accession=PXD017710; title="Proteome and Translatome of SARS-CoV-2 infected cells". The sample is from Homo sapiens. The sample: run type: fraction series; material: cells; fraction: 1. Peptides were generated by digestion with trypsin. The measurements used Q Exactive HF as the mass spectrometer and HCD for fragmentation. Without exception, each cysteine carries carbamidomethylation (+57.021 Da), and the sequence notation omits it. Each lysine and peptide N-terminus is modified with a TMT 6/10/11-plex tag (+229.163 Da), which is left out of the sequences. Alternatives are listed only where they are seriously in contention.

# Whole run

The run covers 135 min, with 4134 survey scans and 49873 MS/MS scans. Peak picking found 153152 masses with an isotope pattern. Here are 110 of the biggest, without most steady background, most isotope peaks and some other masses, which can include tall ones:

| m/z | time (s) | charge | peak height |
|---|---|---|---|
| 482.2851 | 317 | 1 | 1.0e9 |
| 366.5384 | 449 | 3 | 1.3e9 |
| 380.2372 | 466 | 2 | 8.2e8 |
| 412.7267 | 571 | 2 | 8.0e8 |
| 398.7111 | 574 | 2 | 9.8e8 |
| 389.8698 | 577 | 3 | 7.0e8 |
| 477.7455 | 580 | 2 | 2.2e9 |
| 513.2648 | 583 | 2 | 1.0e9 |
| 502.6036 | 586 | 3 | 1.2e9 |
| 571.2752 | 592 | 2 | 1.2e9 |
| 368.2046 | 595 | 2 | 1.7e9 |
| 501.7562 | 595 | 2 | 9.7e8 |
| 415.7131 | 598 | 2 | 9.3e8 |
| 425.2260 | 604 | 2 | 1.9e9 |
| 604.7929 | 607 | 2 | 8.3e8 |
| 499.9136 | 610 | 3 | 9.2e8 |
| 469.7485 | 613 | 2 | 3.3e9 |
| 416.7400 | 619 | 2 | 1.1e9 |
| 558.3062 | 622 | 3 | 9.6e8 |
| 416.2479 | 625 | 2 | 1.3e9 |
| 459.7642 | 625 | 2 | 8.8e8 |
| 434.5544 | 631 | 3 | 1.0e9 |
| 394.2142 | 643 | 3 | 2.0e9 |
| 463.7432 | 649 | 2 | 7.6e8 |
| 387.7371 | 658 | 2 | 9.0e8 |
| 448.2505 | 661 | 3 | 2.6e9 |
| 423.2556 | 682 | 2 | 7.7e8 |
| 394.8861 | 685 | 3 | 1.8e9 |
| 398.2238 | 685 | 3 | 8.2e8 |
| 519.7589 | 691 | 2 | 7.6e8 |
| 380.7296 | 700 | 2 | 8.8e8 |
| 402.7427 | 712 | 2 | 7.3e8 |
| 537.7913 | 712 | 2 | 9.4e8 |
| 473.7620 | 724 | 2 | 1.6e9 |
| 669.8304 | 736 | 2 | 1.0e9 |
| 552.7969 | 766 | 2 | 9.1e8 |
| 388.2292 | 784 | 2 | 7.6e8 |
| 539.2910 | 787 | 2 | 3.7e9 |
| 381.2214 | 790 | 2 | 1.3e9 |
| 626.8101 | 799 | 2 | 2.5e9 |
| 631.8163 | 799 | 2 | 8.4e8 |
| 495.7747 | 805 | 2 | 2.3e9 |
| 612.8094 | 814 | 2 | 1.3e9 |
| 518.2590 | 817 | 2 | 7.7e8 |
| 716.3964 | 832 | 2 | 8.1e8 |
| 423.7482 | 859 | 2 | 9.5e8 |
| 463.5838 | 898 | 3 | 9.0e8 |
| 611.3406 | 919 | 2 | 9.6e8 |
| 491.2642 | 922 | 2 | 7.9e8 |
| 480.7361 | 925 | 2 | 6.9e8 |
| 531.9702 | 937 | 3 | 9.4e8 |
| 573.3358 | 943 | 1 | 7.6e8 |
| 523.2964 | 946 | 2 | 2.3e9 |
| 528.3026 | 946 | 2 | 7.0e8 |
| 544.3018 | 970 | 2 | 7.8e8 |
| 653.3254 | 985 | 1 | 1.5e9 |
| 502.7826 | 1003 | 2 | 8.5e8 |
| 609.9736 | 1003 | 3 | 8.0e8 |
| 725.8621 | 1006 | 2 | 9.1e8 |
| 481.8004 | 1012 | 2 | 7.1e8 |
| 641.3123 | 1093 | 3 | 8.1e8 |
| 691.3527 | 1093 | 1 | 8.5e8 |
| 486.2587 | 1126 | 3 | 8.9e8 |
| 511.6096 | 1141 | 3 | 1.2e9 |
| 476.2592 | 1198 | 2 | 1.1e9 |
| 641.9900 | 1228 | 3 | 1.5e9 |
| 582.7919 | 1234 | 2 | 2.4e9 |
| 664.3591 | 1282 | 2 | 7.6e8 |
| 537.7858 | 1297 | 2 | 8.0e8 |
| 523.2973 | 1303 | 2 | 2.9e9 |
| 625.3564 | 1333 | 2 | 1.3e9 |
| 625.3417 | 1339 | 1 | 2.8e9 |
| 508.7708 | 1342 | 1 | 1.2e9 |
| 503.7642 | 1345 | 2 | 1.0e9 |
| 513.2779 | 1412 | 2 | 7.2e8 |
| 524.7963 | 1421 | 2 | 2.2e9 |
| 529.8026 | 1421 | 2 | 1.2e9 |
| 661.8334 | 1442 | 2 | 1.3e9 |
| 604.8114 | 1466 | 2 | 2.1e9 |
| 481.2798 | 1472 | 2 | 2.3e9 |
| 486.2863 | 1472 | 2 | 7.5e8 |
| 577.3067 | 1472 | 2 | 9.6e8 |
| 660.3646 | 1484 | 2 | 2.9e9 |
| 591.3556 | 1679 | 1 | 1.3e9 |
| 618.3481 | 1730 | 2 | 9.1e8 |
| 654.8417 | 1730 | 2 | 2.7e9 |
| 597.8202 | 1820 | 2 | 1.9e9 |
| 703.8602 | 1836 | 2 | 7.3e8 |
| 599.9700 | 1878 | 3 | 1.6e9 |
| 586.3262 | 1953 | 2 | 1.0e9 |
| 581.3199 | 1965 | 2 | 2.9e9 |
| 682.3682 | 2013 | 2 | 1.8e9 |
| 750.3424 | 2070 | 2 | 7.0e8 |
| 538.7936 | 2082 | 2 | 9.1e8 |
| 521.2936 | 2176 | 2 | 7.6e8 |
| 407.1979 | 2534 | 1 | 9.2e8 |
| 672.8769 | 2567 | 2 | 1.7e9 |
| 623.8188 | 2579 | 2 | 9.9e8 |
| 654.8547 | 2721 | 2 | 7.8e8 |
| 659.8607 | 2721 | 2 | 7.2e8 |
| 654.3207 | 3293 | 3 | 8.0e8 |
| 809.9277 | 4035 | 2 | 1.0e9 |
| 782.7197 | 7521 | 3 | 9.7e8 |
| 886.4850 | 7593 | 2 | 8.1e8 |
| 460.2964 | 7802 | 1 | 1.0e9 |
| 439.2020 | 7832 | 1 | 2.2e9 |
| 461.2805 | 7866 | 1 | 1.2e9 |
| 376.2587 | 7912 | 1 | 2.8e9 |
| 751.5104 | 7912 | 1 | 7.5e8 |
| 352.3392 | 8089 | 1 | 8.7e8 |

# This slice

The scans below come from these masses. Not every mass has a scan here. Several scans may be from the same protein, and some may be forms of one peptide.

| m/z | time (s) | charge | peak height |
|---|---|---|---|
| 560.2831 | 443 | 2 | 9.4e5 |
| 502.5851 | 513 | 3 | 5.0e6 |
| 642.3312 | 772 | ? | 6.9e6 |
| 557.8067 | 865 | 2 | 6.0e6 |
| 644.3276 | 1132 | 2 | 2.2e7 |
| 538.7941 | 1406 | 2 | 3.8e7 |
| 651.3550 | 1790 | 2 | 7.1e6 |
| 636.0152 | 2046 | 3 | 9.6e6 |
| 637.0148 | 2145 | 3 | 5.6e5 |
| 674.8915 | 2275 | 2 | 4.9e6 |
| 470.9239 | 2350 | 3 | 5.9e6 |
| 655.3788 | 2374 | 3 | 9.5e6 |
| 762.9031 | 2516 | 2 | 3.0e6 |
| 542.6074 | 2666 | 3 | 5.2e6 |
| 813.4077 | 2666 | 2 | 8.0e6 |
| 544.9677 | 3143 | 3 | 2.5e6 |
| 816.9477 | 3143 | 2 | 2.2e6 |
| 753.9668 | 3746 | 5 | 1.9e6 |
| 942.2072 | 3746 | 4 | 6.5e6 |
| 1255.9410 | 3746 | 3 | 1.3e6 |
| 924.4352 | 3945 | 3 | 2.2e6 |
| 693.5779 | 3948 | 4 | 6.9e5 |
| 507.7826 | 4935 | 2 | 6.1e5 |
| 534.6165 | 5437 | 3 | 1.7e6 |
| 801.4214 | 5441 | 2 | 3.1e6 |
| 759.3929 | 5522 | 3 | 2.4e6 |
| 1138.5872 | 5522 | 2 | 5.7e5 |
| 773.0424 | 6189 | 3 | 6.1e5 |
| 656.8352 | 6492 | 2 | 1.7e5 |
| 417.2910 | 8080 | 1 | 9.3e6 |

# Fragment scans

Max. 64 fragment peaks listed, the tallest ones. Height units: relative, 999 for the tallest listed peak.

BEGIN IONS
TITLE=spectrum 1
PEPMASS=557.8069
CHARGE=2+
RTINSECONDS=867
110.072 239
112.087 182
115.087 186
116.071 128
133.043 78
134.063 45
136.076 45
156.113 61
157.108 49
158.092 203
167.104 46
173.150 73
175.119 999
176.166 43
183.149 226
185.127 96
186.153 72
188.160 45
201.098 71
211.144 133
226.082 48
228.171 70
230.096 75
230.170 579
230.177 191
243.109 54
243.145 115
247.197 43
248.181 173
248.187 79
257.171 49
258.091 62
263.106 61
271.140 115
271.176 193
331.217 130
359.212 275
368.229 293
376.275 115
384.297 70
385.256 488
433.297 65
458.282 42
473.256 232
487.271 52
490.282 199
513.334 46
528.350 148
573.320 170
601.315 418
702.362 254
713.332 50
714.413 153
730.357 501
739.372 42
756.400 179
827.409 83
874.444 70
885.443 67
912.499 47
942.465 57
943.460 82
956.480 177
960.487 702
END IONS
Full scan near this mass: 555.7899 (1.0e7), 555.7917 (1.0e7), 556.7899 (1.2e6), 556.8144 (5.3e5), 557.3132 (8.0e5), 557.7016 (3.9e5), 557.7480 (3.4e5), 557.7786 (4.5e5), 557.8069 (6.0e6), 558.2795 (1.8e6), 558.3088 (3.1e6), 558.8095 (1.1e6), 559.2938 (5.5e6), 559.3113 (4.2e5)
Best hit: ENQEPLR
Confidence: very strong
Peak assignments:
  112.087 Imm-R-17
  157.108 y1-18
  158.092 y1-17
  175.119 y1
  183.149 internal PL-28
  211.144 internal PL
  230.170 cleaved tag
  243.109 internal NQ
  271.176 y2-17
  331.217 a1
  359.212 b1
  368.229 y3-17
  385.256 y3
  473.256 b2
  573.320 a3
  601.315 b3
  702.362 a4
  713.332 b4-17
  730.357 b4
  739.372 y6-17
  756.400 y6
  827.409 b5

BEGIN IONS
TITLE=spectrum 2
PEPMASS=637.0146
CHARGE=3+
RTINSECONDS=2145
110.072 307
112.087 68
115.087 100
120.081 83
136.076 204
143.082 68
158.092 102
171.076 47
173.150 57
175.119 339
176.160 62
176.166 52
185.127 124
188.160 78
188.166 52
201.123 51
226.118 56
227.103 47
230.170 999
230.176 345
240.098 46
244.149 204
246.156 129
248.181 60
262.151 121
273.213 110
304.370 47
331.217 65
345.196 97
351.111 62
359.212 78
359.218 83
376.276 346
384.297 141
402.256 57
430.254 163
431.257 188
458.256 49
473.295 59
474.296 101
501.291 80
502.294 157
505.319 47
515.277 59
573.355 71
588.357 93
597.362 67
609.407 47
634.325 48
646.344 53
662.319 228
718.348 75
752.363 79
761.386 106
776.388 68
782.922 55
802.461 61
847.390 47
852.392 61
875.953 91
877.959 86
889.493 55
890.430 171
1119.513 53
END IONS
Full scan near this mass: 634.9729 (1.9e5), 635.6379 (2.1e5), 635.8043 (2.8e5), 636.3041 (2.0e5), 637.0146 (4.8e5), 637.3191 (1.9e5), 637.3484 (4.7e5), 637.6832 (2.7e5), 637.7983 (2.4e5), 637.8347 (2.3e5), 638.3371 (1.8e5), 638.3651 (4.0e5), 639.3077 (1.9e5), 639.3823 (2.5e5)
Best hit: DSTEVEISTGERK
Confidence: very strong
Peak assignments:
  112.087 Imm-R-17
  230.170 cleaved tag
  331.217 y3^2
  345.196 b1
  376.276 y1
  634.325 a4
  662.319 b4
  761.386 b5
  782.922 y12^2
  802.461 y5-17
  889.493 y6-17
  890.430 b6

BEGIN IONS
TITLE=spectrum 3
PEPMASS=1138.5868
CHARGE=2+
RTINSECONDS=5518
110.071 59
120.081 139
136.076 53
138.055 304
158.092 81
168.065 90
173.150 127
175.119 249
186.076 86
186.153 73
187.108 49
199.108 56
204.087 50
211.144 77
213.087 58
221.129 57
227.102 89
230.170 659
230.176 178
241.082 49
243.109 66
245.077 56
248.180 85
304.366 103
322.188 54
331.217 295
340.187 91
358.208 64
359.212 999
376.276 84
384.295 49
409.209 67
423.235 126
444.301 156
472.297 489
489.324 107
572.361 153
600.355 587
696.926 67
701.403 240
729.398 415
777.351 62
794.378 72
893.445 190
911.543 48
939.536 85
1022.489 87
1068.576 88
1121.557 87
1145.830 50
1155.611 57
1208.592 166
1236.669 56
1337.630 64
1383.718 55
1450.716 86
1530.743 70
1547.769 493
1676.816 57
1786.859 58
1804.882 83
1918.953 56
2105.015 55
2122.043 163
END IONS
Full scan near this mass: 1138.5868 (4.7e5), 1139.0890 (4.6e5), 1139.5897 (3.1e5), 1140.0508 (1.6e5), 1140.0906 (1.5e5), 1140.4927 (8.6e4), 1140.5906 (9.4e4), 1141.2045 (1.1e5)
Best hit: EIQEPLESVEVNQETFR
Confidence: very strong
Peak assignments:
  120.081 Imm-F
  158.092 y1-17
  175.119 y1
  187.108 internal SV
  199.108 internal EP-28
  211.144 internal PL
  227.102 internal EP
  230.170 cleaved tag
  243.109 internal NQ
  322.188 y2
  331.217 a1
  340.187 internal EPL
  359.212 b1
  423.235 y3
  444.301 a2
  472.297 b2
  572.361 a3
  600.355 b3
  701.403 a4
  729.398 b4
  777.351 y6-17
  794.378 y6
  893.445 y7
  911.543 a6
  939.536 b6
  1022.489 y8
  1068.576 b7
  1121.557 y9
  1155.611 b8
  1208.592 y10
  1236.669 b9-18
  1337.630 y11
  1383.718 b10
  1450.716 y12
  1530.743 y13-17
  1547.769 y13
  1676.816 y14
  1786.859 y15-18
  1804.882 y15

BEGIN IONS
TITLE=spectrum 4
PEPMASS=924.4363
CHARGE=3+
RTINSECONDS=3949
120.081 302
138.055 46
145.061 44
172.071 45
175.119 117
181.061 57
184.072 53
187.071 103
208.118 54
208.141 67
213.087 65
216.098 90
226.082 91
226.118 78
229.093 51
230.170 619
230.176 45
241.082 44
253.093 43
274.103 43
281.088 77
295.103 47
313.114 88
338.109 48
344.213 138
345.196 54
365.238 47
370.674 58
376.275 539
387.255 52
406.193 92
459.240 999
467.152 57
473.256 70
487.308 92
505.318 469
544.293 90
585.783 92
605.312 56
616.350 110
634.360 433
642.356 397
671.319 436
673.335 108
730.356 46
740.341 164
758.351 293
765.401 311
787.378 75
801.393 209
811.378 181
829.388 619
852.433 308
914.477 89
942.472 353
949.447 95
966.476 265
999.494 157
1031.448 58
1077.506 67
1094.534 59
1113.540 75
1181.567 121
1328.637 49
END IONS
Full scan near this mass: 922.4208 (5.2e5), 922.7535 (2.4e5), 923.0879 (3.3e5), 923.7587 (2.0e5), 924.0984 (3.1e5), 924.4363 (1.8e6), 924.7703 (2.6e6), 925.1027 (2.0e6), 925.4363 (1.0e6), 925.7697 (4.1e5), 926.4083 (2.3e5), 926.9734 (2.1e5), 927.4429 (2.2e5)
Best hit: NDPDSALGNGSGEFSQNSMEEK
Confidence: very strong
Peak assignments:
  120.081 Imm-F
  145.061 internal GS
  172.071 internal GN
  187.071 internal GE
  213.087 internal DP
  216.098 internal SQ
  229.093 internal GNG
  230.170 cleaved tag
  274.103 internal DSA
  344.213 b1
  376.275 y1
  459.240 b2
  487.308 y2-18
  505.318 y2
  616.350 y3-18
  634.360 y3
  671.319 b4
  730.356 a5
  740.341 b5-18
  758.351 b5
  765.401 y4
  801.393 a6
  811.378 b6-18
  829.388 b6
  852.433 y5
  914.477 a7
  942.472 b7
  949.447 y6-17
  966.476 y6
  999.494 b8
  1077.506 y7-17
  1094.534 y7
  1113.540 b9
  1181.567 y8
  1328.637 y9

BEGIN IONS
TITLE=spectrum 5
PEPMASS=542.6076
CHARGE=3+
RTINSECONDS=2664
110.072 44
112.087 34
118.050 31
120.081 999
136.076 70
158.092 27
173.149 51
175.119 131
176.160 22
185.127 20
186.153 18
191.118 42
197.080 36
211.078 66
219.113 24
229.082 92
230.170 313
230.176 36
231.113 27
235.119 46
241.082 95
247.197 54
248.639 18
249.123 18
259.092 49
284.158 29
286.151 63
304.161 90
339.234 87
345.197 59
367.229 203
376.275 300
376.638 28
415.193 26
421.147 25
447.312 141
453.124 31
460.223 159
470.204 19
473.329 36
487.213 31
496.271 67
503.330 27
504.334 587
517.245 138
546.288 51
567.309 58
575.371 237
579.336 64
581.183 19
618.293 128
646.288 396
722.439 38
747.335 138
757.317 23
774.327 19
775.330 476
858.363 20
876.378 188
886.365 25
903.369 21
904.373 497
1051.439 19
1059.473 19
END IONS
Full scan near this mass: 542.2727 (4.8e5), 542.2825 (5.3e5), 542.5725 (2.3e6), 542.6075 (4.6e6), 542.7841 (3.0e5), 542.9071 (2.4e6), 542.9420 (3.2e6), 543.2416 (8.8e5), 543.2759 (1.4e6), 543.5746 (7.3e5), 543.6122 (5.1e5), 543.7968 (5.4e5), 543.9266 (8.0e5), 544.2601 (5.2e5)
Best hit: DDGEEEFAGAK
Confidence: very strong
Peak assignments:
  120.081 Imm-F
  191.118 internal FA-28
  219.113 internal FA
  230.170 cleaved tag
  241.082 internal EE-18
  259.092 internal EE
  345.197 b1
  376.275 y1
  447.312 y2
  460.223 b2
  504.334 y3
  517.245 b3
  546.288 y8-18^2
  575.371 y4
  618.293 a4
  646.288 b4
  722.439 y5
  747.335 a5
  757.317 b5-18
  775.330 b5
  876.378 a6
  886.365 b6-18
  904.373 b6
  1051.439 b7

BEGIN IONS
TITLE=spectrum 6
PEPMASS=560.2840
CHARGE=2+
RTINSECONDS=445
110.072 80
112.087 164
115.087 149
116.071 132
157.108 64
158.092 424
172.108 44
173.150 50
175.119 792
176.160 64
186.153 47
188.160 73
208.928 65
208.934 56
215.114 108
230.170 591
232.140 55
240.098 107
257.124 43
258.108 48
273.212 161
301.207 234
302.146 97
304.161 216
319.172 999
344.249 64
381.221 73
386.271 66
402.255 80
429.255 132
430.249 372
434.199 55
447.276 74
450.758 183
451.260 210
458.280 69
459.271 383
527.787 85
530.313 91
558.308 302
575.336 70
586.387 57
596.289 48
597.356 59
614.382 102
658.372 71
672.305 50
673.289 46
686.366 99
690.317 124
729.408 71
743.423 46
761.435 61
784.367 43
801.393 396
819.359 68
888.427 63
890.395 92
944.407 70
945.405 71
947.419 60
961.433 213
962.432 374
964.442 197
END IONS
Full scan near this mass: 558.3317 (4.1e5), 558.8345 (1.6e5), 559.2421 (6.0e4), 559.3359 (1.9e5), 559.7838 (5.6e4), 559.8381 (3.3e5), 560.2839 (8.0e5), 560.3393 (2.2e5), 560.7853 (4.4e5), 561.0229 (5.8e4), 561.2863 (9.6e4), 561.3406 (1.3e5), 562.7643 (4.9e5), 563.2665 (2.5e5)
Best hit: AEQQDSGR
Confidence: very strong
Peak assignments:
  112.087 Imm-R-17
  157.108 y1-18
  158.092 y1-17
  175.119 y1
  215.114 y2-17
  230.170 cleaved tag
  232.140 y2
  240.098 internal EQ-18
  257.124 internal QQ
  258.108 internal EQ
  273.212 a1
  301.207 b1
  302.146 y3-17
  319.172 y3
  402.255 a2
  430.249 b2
  434.199 y4
  530.313 a3
  558.308 b3
  658.372 a4
  672.305 y6-18
  673.289 y6-17
  686.366 b4
  690.317 y6
  784.367 b5-17
  801.393 b5
  819.359 y7
  888.427 b6

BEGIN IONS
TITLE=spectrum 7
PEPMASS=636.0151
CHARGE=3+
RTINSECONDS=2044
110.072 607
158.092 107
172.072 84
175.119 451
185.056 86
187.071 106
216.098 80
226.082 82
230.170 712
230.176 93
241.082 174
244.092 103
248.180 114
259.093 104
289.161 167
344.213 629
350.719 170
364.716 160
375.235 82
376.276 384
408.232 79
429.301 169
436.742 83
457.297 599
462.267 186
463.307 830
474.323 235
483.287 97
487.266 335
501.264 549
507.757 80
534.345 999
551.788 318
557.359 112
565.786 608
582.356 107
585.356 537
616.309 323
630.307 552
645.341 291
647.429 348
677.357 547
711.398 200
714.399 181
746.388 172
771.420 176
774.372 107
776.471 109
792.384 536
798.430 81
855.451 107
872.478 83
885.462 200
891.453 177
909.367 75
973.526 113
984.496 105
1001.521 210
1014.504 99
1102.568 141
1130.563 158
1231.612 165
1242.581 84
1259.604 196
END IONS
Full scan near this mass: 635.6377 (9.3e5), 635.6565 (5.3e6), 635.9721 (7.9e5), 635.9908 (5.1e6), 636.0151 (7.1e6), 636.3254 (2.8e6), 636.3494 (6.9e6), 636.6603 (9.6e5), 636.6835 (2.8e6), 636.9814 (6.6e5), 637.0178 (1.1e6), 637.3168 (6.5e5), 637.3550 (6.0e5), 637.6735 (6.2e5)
Best hit: RNVESGEEELASK
Confidence: very strong
Peak assignments:
  230.170 cleaved tag
  364.716 b4^2
  376.276 y1
  408.232 b5^2
  436.742 b6^2
  463.307 y2
  483.287 b2-17
  501.264 b7^2
  534.345 y3
  565.786 b8^2
  582.356 b3-17
  630.307 b9^2
  647.429 y4
  711.398 b4-17
  776.471 y5
  798.430 b5-17
  855.451 b6-17
  872.478 b6
  973.526 a7
  984.496 b7-17
  1001.521 b7
  1102.568 a8
  1130.563 b8
  1231.612 a9
  1242.581 b9-17
  1259.604 b9

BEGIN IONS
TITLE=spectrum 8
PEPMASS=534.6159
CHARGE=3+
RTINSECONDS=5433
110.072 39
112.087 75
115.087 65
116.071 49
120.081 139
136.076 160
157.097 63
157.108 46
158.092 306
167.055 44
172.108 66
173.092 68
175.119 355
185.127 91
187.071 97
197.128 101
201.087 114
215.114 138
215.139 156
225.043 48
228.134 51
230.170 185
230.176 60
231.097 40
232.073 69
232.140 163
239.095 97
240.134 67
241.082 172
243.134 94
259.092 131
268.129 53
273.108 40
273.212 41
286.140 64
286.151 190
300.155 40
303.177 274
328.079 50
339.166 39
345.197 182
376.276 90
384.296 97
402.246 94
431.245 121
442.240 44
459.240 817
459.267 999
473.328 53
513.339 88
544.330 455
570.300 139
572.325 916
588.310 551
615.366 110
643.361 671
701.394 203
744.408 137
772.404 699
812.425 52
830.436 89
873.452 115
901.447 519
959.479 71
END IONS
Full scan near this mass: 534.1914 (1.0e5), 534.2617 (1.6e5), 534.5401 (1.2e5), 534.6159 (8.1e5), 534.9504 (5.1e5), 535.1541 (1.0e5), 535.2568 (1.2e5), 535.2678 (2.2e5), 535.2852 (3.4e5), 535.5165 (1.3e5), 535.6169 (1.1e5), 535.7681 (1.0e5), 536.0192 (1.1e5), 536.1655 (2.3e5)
Best hit: DNLAEELEGVAGR
Confidence: very strong
Peak assignments:
  112.087 Imm-R-17
  157.097 internal GV
  157.108 y1-18
  158.092 y1-17
  173.092 internal AE-28
  175.119 y1
  185.127 internal LA
  187.071 internal EG
  201.087 internal AE
  215.114 y2-17
  215.139 internal EL-28
  228.134 internal NL
  230.170 cleaved tag
  231.097 internal EE-28
  232.140 y2
  241.082 internal EE-18
  243.134 internal EL
  259.092 internal EE
  268.129 internal EGV-18
  286.140 internal EGV
  286.151 y3-17
  300.155 internal LEG
  303.177 y3
  345.197 b1
  402.246 y4
  431.245 a2
  442.240 y5-17
  459.240 b2
  459.267 y5
  544.330 a3
  570.300 y6-18
  572.325 b3
  588.310 y6
  615.366 a4
  643.361 b4
  701.394 y7
  744.408 a5
  772.404 b5
  812.425 y8-18
  830.436 y8
  873.452 a6
  901.447 b6
  959.479 y9

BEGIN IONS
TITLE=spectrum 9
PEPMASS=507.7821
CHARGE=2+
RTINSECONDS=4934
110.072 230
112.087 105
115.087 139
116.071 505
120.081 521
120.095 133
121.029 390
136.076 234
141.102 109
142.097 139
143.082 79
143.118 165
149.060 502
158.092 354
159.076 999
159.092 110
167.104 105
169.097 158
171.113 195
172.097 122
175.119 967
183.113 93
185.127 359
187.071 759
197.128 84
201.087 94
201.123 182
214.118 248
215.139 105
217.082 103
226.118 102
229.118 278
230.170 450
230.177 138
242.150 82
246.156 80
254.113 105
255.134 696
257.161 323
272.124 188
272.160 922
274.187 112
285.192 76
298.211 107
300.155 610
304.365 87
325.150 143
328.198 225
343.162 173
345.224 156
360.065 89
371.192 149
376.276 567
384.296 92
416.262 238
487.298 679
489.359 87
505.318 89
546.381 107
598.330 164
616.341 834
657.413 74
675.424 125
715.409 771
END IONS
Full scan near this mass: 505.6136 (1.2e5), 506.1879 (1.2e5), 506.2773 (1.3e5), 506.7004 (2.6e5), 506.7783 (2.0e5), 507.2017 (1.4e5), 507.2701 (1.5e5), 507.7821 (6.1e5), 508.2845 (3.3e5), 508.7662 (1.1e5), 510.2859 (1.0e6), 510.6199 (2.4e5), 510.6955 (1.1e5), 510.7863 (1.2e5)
Best hit: not identified

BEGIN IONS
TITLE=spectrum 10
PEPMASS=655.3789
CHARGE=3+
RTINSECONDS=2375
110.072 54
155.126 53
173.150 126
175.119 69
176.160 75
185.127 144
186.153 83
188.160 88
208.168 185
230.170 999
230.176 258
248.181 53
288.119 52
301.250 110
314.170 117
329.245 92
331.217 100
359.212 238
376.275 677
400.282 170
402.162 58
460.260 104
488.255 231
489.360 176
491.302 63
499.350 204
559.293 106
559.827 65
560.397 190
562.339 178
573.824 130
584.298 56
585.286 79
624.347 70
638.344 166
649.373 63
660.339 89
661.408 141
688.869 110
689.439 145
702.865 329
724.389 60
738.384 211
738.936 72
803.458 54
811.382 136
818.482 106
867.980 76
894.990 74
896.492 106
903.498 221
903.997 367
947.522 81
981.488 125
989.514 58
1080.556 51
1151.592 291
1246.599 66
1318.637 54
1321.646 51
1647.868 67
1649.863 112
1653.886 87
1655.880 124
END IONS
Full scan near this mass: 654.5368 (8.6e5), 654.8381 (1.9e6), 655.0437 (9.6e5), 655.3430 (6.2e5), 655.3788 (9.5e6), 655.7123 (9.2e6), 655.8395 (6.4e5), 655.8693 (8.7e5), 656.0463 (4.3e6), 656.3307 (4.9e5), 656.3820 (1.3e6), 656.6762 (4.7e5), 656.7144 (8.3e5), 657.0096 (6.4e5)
Best hit: EEATKEEEAIK
Confidence: very strong
Peak assignments:
  230.170 cleaved tag
  314.170 internal EAI
  331.217 a1
  359.212 b1
  376.275 y1
  460.260 a2
  488.255 b2
  489.360 y2
  559.293 b3
  560.397 y3
  573.824 b6^2
  638.344 b7^2
  649.373 prec-18^3
  660.339 b4
  689.439 y4
  702.865 b8^2
  738.384 b9^2
  738.936 y9^2
  803.458 y10^2
  818.482 y5
  947.522 y6

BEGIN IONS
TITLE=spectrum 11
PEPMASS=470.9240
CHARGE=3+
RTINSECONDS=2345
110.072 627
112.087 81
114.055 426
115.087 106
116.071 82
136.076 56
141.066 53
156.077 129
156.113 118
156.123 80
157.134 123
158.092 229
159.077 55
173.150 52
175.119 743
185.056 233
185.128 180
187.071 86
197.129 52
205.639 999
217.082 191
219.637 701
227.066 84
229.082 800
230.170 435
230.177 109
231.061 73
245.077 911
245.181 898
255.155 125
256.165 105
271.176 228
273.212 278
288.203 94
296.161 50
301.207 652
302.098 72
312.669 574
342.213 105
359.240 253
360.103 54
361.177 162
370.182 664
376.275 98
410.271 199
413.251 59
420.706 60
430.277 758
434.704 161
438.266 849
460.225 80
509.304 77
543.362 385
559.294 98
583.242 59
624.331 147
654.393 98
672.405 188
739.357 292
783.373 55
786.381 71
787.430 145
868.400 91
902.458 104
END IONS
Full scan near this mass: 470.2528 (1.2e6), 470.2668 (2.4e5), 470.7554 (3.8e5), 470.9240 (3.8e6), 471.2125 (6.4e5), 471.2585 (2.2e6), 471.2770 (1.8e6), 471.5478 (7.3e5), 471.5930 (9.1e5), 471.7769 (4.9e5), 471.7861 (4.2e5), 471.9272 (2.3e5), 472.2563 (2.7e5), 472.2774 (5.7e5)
Best hit: AHADDELAALR
Confidence: very strong
Peak assignments:
  110.072 Imm-H
  112.087 Imm-R-17
  157.134 internal LA-28
  158.092 y1-17
  159.077 internal AD-28
  175.119 y1
  185.128 internal LA
  187.071 internal AD
  217.082 internal DE-28
  219.637 b2^2
  227.066 internal DE-18
  230.170 cleaved tag
  231.061 internal DD
  245.077 internal DE
  255.155 b3^2
  256.165 internal LAA
  271.176 y2-17
  273.212 a1
  288.203 y2
  301.207 b1
  302.098 internal ADD
  312.669 b4^2
  342.213 y3-17
  359.240 y3
  360.103 internal DDE
  361.177 b5-18^2
  370.182 b5^2
  410.271 a2
  413.251 y4-17
  430.277 y4
  434.704 b6^2
  438.266 b2
  509.304 b3
  543.362 y5
  624.331 b4
  654.393 y6-18
  672.405 y6
  739.357 b5
  787.430 y7
  868.400 b6
  902.458 y8

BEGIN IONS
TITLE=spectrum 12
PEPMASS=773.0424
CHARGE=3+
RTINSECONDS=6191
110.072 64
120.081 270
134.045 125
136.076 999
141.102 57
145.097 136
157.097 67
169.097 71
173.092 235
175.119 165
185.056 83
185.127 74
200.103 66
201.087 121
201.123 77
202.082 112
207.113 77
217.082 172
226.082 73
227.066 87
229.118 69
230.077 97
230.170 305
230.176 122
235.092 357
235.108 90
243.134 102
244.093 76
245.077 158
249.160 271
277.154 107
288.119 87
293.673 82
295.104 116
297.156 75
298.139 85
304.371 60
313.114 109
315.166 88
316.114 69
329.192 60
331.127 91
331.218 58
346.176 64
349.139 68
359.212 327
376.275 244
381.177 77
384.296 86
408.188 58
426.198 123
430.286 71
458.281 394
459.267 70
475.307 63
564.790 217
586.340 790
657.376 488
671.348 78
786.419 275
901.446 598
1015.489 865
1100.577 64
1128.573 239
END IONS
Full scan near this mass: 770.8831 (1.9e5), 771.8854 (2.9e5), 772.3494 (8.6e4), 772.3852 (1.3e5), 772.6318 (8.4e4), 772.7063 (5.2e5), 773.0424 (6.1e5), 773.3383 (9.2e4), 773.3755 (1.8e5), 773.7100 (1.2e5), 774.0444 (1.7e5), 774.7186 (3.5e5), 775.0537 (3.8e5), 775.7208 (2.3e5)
Best hit: EVQAEDNIYIENSLYATD with an M+1 precursor
Confidence: very strong
Peak assignments:
  134.045 y1
  136.076 Imm-Y
  145.097 internal AT-28
  173.092 internal AT
  200.103 internal QA
  201.087 internal AE
  201.123 internal SL
  202.082 internal NS
  207.113 internal YA-28
  217.082 y2-18
  226.082 internal EN-18
  227.066 internal ED-18
  230.077 internal DN
  230.170 cleaved tag
  235.092 y2
  235.108 internal YA
  243.134 internal IE
  244.093 internal EN
  245.077 internal ED
  249.160 internal IY-28
  277.154 internal IY
  288.119 y3-18
  297.156 internal NSL-18
  313.114 internal ENS-18
  315.166 internal NSL
  316.114 internal AED
  331.127 internal ENS
  331.218 a1
  359.212 b1
  430.286 a2
  458.281 b2
  586.340 b3
  657.376 b4
  786.419 b5
  901.446 b6
  1015.489 b7
  1100.577 a8
  1128.573 b8

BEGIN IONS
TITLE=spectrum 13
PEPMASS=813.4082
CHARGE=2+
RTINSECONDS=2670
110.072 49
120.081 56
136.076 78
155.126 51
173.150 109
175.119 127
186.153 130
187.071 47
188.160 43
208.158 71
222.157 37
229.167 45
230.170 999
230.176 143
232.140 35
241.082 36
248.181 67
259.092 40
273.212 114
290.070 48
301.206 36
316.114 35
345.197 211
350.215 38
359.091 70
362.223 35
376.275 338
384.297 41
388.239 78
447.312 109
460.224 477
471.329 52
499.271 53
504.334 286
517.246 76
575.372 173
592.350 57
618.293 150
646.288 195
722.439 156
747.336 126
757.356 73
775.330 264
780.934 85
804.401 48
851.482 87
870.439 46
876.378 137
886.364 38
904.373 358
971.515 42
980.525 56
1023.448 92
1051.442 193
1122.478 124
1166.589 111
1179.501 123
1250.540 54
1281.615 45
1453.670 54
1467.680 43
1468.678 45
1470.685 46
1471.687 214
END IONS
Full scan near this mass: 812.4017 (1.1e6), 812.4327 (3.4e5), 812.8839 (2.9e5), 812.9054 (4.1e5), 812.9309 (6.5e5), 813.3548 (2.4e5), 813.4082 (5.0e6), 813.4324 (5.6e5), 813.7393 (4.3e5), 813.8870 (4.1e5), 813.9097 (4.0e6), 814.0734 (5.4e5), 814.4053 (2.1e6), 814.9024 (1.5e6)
The same neutral mass as scan 5, at another charge and at about the same time. The peaks in common include that scan's b5, b6, b7, y1, y2, y3, y4 and y5.
Best hit: DDGEEEFAGAK
Confidence: very strong
Peak assignments:
  120.081 Imm-F
  187.071 internal GE
  230.170 cleaved tag
  241.082 internal EE-18
  259.092 internal EE
  316.114 internal GEE
  345.197 b1
  376.275 y1
  447.312 y2
  460.224 b2
  504.334 y3
  517.246 b3
  575.372 y4
  618.293 a4
  646.288 b4
  722.439 y5
  747.336 a5
  775.330 b5
  804.401 prec-18^2
  851.482 y6
  876.378 a6
  886.364 b6-18
  904.373 b6
  980.525 y7
  1023.448 a7
  1051.442 b7
  1122.478 b8
  1166.589 y9
  1179.501 b9
  1250.540 b10
  1281.615 y10

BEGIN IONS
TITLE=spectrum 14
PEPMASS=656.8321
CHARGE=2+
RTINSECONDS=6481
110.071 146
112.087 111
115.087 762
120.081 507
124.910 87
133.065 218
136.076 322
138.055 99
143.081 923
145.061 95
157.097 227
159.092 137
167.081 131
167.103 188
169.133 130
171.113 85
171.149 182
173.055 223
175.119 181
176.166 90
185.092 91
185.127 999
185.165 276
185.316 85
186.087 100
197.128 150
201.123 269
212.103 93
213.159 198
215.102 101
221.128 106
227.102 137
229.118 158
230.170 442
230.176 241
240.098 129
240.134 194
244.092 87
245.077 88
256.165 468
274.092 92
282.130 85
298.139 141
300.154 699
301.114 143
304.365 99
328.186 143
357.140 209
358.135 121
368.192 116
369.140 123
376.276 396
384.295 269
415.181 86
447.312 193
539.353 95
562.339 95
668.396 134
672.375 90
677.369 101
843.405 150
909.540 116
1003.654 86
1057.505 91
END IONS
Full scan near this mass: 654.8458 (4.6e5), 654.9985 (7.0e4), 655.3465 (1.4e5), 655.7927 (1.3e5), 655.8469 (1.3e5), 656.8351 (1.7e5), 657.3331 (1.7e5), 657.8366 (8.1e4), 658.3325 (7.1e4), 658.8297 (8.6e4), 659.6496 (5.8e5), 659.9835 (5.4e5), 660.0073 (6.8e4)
Best hit: unidentified

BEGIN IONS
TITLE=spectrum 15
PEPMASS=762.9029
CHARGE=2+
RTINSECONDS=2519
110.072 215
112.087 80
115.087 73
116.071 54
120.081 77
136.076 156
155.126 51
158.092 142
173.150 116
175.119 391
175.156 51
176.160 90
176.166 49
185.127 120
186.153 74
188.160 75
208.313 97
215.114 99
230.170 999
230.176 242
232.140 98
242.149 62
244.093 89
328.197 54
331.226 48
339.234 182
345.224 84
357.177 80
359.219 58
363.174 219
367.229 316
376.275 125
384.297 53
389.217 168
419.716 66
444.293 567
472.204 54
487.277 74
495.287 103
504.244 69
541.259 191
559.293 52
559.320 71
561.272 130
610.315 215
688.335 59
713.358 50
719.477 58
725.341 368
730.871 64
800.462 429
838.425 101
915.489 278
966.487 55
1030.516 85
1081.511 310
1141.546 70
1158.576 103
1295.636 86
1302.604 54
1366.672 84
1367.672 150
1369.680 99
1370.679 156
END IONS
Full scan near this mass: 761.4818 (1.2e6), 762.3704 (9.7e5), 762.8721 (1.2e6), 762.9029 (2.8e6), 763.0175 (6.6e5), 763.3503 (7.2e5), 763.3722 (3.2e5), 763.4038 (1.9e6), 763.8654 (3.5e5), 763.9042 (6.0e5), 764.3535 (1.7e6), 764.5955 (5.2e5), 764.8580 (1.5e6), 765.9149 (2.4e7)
Best hit: HQDDLQDVIGR
Confidence: very strong
Peak assignments:
  110.072 Imm-H
  112.087 Imm-R-17
  158.092 y1-17
  175.119 y1
  215.114 y2-17
  230.170 cleaved tag
  232.140 y2
  242.149 internal LQ
  244.093 internal QD
  328.197 y3-17
  339.234 a1
  345.224 y3
  357.177 internal DLQ
  367.229 b1
  419.716 b5^2
  444.293 y4
  472.204 internal QDDL
  495.287 b2
  541.259 b7^2
  559.320 y5
  610.315 b3
  725.341 b4
  800.462 y7
  838.425 b5
  915.489 y8
  966.487 b6
  1030.516 y9
  1081.511 b7
  1141.546 y10-17
  1158.576 y10

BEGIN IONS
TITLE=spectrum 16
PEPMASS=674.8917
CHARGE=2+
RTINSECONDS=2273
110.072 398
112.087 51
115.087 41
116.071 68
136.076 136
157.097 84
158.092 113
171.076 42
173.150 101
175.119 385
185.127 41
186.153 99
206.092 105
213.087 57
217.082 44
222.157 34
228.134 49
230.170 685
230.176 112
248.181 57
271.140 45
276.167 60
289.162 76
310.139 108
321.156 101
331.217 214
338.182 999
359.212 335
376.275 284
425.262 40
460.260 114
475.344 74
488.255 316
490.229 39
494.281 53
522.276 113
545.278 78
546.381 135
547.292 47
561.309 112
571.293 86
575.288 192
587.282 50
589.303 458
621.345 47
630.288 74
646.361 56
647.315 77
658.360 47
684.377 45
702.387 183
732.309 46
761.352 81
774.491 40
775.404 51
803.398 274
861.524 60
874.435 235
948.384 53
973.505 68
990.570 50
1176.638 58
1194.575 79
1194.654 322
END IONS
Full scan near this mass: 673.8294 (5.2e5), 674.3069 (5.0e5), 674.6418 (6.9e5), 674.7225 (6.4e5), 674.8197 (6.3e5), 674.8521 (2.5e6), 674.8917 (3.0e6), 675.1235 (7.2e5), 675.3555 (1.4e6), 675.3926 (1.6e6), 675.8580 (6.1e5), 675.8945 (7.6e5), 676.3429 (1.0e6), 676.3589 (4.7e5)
Best hit: EESVEAVK
Confidence: very strong
Peak assignments:
  230.170 cleaved tag
  331.217 a1
  359.212 b1
  376.275 y1
  460.260 a2
  475.344 y2
  488.255 b2
  546.381 y3
  547.292 a3
  575.288 b3
  774.491 y5
  775.404 a5
  803.398 b5
  861.524 y6
  874.435 b6
  973.505 b7
  990.570 y7

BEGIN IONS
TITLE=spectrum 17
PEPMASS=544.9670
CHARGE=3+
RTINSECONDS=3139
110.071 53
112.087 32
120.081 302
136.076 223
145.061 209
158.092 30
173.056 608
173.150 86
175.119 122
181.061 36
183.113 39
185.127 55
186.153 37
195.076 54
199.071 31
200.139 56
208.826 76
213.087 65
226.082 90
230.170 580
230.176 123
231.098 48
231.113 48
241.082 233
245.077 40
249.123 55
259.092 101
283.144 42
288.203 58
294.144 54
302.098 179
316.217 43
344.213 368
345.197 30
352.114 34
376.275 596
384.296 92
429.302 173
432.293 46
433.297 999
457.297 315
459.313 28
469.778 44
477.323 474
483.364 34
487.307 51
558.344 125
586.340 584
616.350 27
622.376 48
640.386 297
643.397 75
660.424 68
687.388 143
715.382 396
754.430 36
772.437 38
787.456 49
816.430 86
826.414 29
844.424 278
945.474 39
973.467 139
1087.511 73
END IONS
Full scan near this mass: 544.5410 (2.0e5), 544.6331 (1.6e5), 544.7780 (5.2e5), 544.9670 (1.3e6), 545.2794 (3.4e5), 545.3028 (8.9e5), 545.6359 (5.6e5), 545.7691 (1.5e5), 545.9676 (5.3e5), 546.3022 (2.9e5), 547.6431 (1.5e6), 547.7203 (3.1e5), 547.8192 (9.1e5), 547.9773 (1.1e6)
Best hit: NLEEEENLGK
Confidence: very strong
Peak assignments:
  230.170 cleaved tag
  231.098 internal EE-28
  241.082 internal EE-18
  259.092 internal EE
  316.217 a1
  344.213 b1
  376.275 y1
  429.302 a2
  433.297 y2
  457.297 b2
  558.344 a3
  586.340 b3
  643.397 y4-17
  660.424 y4
  687.388 a4
  715.382 b4
  772.437 y5-17
  816.430 a5
  826.414 b5-18
  844.424 b5
  945.474 a6
  973.467 b6
  1087.511 b7

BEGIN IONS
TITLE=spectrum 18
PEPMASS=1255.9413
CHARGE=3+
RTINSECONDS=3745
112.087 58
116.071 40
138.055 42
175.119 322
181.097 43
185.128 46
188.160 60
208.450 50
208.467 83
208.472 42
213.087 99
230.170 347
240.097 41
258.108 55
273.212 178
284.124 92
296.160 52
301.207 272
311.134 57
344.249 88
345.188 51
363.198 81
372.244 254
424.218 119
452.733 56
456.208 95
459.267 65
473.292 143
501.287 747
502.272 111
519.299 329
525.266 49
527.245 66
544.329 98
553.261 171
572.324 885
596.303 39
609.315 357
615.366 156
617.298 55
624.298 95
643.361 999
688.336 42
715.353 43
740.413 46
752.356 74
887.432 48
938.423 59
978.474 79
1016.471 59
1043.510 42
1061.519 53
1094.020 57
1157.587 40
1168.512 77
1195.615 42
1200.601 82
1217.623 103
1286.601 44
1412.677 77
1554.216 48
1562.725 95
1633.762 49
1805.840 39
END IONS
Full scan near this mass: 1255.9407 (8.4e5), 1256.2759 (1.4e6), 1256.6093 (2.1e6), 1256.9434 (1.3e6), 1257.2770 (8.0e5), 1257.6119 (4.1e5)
Best hit: AAEAAPPTQEAQGETEPTEQAPDALEQAADTSRR
Confidence: strong
Peak assignments:
  112.087 Imm-R-17
  175.119 y1
  185.128 internal AL
  213.087 internal PD
  230.170 cleaved tag
  240.097 internal QE-18
  258.108 internal QE
  273.212 a1
  284.124 internal APD
  296.160 internal PPT
  301.207 b1
  344.249 a2
  345.188 internal TSR
  372.244 b2
  424.218 internal PPTQ
  452.733 y8^2
  456.208 internal PTQE
  473.292 a3
  501.287 b3
  502.272 y4-17
  519.299 y4
  527.245 internal PTQEA
  544.329 a4
  553.261 internal PPTQE
  572.324 b4
  609.315 y11^2
  615.366 a5
  617.298 y5-17
  624.298 internal PPTQEA
  643.361 b5
  688.336 y6-17
  715.353 y13^2
  740.413 b6
  887.432 y8-17
  978.474 y18^2
  1016.471 y9-17
  1195.615 b10
  1200.601 y11-17
  1217.623 y11
  1412.677 y13-17

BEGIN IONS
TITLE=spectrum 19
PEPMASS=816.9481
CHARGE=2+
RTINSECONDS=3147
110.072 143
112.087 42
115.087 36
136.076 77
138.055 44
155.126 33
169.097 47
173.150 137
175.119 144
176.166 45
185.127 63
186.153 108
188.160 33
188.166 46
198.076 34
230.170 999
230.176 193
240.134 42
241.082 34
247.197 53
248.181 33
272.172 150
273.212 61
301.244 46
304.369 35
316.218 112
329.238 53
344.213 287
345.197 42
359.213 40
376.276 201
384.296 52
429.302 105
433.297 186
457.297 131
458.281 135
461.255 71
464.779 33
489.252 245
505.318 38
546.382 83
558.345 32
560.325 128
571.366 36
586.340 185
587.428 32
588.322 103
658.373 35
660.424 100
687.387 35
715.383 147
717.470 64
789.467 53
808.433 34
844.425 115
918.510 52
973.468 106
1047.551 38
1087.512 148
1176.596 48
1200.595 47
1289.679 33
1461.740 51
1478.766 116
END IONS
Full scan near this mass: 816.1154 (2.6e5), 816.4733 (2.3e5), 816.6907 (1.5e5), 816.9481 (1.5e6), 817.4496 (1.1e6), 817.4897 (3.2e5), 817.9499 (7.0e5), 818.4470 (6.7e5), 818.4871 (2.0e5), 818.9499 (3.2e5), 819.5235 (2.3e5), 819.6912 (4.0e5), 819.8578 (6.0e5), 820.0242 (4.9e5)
The same neutral mass as scan 17, at another charge and at about the same time. Shared peaks include scan 17's b3, b4, b5, b6, b7, y1, y2 and y4.
Best hit: NLEEEENLGK
Confidence: very strong
Peak assignments:
  230.170 cleaved tag
  316.218 a1
  344.213 b1
  376.276 y1
  429.302 a2
  433.297 y2
  457.297 b2
  546.382 y3
  558.345 a3
  586.340 b3
  660.424 y4
  687.387 a4
  715.383 b4
  789.467 y5
  808.433 prec-17^2
  844.425 b5
  918.510 y6
  973.468 b6
  1047.551 y7
  1087.512 b7
  1176.596 y8
  1200.595 b8
  1289.679 y9

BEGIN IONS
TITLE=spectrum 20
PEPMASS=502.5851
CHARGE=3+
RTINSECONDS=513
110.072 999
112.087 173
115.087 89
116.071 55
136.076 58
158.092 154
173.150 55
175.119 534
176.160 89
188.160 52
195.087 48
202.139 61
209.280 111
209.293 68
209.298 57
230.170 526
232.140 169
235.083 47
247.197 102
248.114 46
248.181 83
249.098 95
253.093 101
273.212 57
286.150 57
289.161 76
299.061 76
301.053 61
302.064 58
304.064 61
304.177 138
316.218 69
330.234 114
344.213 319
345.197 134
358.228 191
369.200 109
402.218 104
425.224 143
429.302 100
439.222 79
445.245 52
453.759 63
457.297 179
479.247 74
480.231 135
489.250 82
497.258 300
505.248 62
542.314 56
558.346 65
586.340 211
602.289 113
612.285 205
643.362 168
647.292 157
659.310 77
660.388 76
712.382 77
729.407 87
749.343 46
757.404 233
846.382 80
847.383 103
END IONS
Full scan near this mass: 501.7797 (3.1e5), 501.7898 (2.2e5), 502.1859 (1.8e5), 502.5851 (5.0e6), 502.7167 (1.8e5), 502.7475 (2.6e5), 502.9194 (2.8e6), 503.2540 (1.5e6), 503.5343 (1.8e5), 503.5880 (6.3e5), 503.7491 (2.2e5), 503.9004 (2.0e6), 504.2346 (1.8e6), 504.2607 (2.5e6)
Best hit: NLEGNHDQHGR
Confidence: very strong
Peak assignments:
  110.072 Imm-H
  112.087 Imm-R-17
  158.092 y1-17
  175.119 y1
  195.087 internal HG
  230.170 cleaved tag
  232.140 y2
  253.093 internal HD
  316.218 a1
  344.213 b1
  369.200 y3
  429.302 a2
  439.222 b6-17^2
  457.297 b2
  479.247 y4-18
  480.231 y4-17
  497.258 y4
  505.248 b7^2
  558.346 a3
  586.340 b3
  612.285 y5
  643.362 b4
  729.407 a5
  749.343 y6
  757.404 b5

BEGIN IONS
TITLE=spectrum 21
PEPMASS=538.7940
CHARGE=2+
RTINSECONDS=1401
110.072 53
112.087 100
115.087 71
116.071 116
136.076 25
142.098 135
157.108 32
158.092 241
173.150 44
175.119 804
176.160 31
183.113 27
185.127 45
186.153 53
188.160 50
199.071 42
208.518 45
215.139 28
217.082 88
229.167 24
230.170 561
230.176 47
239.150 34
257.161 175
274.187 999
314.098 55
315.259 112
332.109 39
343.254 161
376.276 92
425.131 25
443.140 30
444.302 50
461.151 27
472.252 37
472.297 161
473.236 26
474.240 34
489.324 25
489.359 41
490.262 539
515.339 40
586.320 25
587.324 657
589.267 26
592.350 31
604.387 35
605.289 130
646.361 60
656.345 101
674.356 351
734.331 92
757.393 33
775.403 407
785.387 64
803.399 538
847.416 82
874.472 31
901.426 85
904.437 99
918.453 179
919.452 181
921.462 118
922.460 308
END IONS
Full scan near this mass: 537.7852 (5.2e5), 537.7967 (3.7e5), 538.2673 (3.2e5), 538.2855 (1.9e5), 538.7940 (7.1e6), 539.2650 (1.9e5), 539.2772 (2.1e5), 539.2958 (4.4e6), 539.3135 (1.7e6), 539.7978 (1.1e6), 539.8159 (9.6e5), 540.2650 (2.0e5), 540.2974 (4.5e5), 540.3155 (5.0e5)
Best hit: LEDSEVR
Confidence: very strong
Peak assignments:
  112.087 Imm-R-17
  157.108 y1-18
  158.092 y1-17
  175.119 y1
  199.071 internal SE-18
  217.082 internal SE
  230.170 cleaved tag
  257.161 y2-17
  274.187 y2
  314.098 internal EDS-18
  315.259 a1
  332.109 internal EDS
  343.254 b1
  444.302 a2
  461.151 internal EDSE
  472.252 y4-18
  472.297 b2
  473.236 y4-17
  490.262 y4
  587.324 b3
  605.289 y5
  646.361 a4
  656.345 b4-18
  674.356 b4
  734.331 y6
  775.403 a5
  785.387 b5-18
  803.399 b5

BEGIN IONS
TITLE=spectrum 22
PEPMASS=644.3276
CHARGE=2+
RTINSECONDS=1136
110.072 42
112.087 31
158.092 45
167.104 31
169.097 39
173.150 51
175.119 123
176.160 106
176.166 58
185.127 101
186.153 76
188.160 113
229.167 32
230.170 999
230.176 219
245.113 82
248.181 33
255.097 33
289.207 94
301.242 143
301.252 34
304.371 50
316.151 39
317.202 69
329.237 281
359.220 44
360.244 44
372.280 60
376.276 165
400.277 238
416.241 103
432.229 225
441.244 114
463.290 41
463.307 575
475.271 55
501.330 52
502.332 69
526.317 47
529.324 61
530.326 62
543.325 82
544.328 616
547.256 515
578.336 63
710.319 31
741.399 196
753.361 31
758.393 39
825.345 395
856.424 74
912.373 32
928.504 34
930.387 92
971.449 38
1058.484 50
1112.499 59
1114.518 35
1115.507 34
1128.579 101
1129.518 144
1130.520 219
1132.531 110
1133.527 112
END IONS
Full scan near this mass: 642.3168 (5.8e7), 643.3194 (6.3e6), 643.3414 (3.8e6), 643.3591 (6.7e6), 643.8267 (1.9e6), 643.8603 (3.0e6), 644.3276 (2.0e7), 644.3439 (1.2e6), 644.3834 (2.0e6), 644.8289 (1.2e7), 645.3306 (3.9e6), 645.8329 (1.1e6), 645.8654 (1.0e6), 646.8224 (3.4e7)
Best hit: SDDYDSK
Confidence: very strong
Peak assignments:
  230.170 cleaved tag
  289.207 a1
  317.202 b1
  376.276 y1
  432.229 b2
  463.307 y2
  547.256 b3
  578.336 y3
  710.319 b4
  741.399 y4
  825.345 b5
  856.424 y5
  912.373 b6
  971.449 y6

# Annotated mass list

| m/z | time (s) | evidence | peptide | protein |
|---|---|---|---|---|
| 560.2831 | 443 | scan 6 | AEQQDSGR | CCAR2 |
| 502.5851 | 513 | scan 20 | NLEGNHDQHGR | DOCK7 |
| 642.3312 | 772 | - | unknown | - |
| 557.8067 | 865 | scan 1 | ENQEPLR | NES |
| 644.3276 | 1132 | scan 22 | SDDYDSK | CCAR2 |
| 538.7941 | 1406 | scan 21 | LEDSEVR | CCAR2 |
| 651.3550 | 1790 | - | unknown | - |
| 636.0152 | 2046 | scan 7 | RNVESGEEELASK | PGAM5 |
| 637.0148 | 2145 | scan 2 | DSTEVEISTGERK | DOCK7 |
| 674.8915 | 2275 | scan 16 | EESVEAVK | NES |
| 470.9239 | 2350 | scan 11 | AHADDELAALR | NES |
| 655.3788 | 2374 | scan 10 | EEATKEEEAIK | CCAR2 |
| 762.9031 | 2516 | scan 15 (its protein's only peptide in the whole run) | HQDDLQDVIGR | TATDN1 (rests on one peptide) |
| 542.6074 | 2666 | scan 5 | DDGEEEFAGAK | CCAR2 |
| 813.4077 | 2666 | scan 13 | DDGEEEFAGAK | CCAR2 |
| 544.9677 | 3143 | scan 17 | NLEEEENLGK | NES |
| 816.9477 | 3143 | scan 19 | NLEEEENLGK | NES |
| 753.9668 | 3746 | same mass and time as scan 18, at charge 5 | AAEAAPPTQEAQGETEPTEQAPDALEQAADTSRR | CCAR2 |
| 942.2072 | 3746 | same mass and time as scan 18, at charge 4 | AAEAAPPTQEAQGETEPTEQAPDALEQAADTSRR | CCAR2 |
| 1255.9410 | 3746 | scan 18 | AAEAAPPTQEAQGETEPTEQAPDALEQAADTSRR | CCAR2 |
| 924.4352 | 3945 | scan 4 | NDPDSALGNGSGEFSQNSMEEK | COBLL1 |
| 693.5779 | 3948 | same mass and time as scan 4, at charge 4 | NDPDSALGNGSGEFSQNSMEEK | COBLL1 |
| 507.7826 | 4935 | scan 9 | unknown | - |
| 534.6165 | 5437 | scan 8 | DNLAEELEGVAGR | NES |
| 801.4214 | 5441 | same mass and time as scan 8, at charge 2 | DNLAEELEGVAGR | NES |
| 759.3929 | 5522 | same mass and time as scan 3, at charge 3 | EIQEPLESVEVNQETFR | NES |
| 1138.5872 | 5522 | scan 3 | EIQEPLESVEVNQETFR | NES |
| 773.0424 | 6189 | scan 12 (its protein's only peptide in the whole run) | EVQAEDNIYIENSLYATD with an M+1 precursor | HAVCR1 (rests on one peptide) |
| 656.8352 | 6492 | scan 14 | unknown | - |
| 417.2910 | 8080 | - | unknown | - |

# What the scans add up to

- Scans 1, 3, 8, 11, 16, 17 and 19: 6 peptides of Nestin (NES, P48681). These scans cover residues 54-64, 82-94, 673-679, 812-819, 866-882 and 916-925 of its 1621 residues.
- Scans 2 and 20: 2 peptides of Dedicator of cytokinesis protein 7 (DOCK7, Q96N67). These scans cover residues 418-430 and 831-841 of its 2140 residues.
- Scans 5, 6, 10, 13, 18, 21 and 22: 6 peptides of Cell cycle and apoptosis regulator protein 2 (CCAR2, Q8N163). These scans cover residues 195-201, 447-480, 581-591, 657-674 and 819-826 of its 923 residues.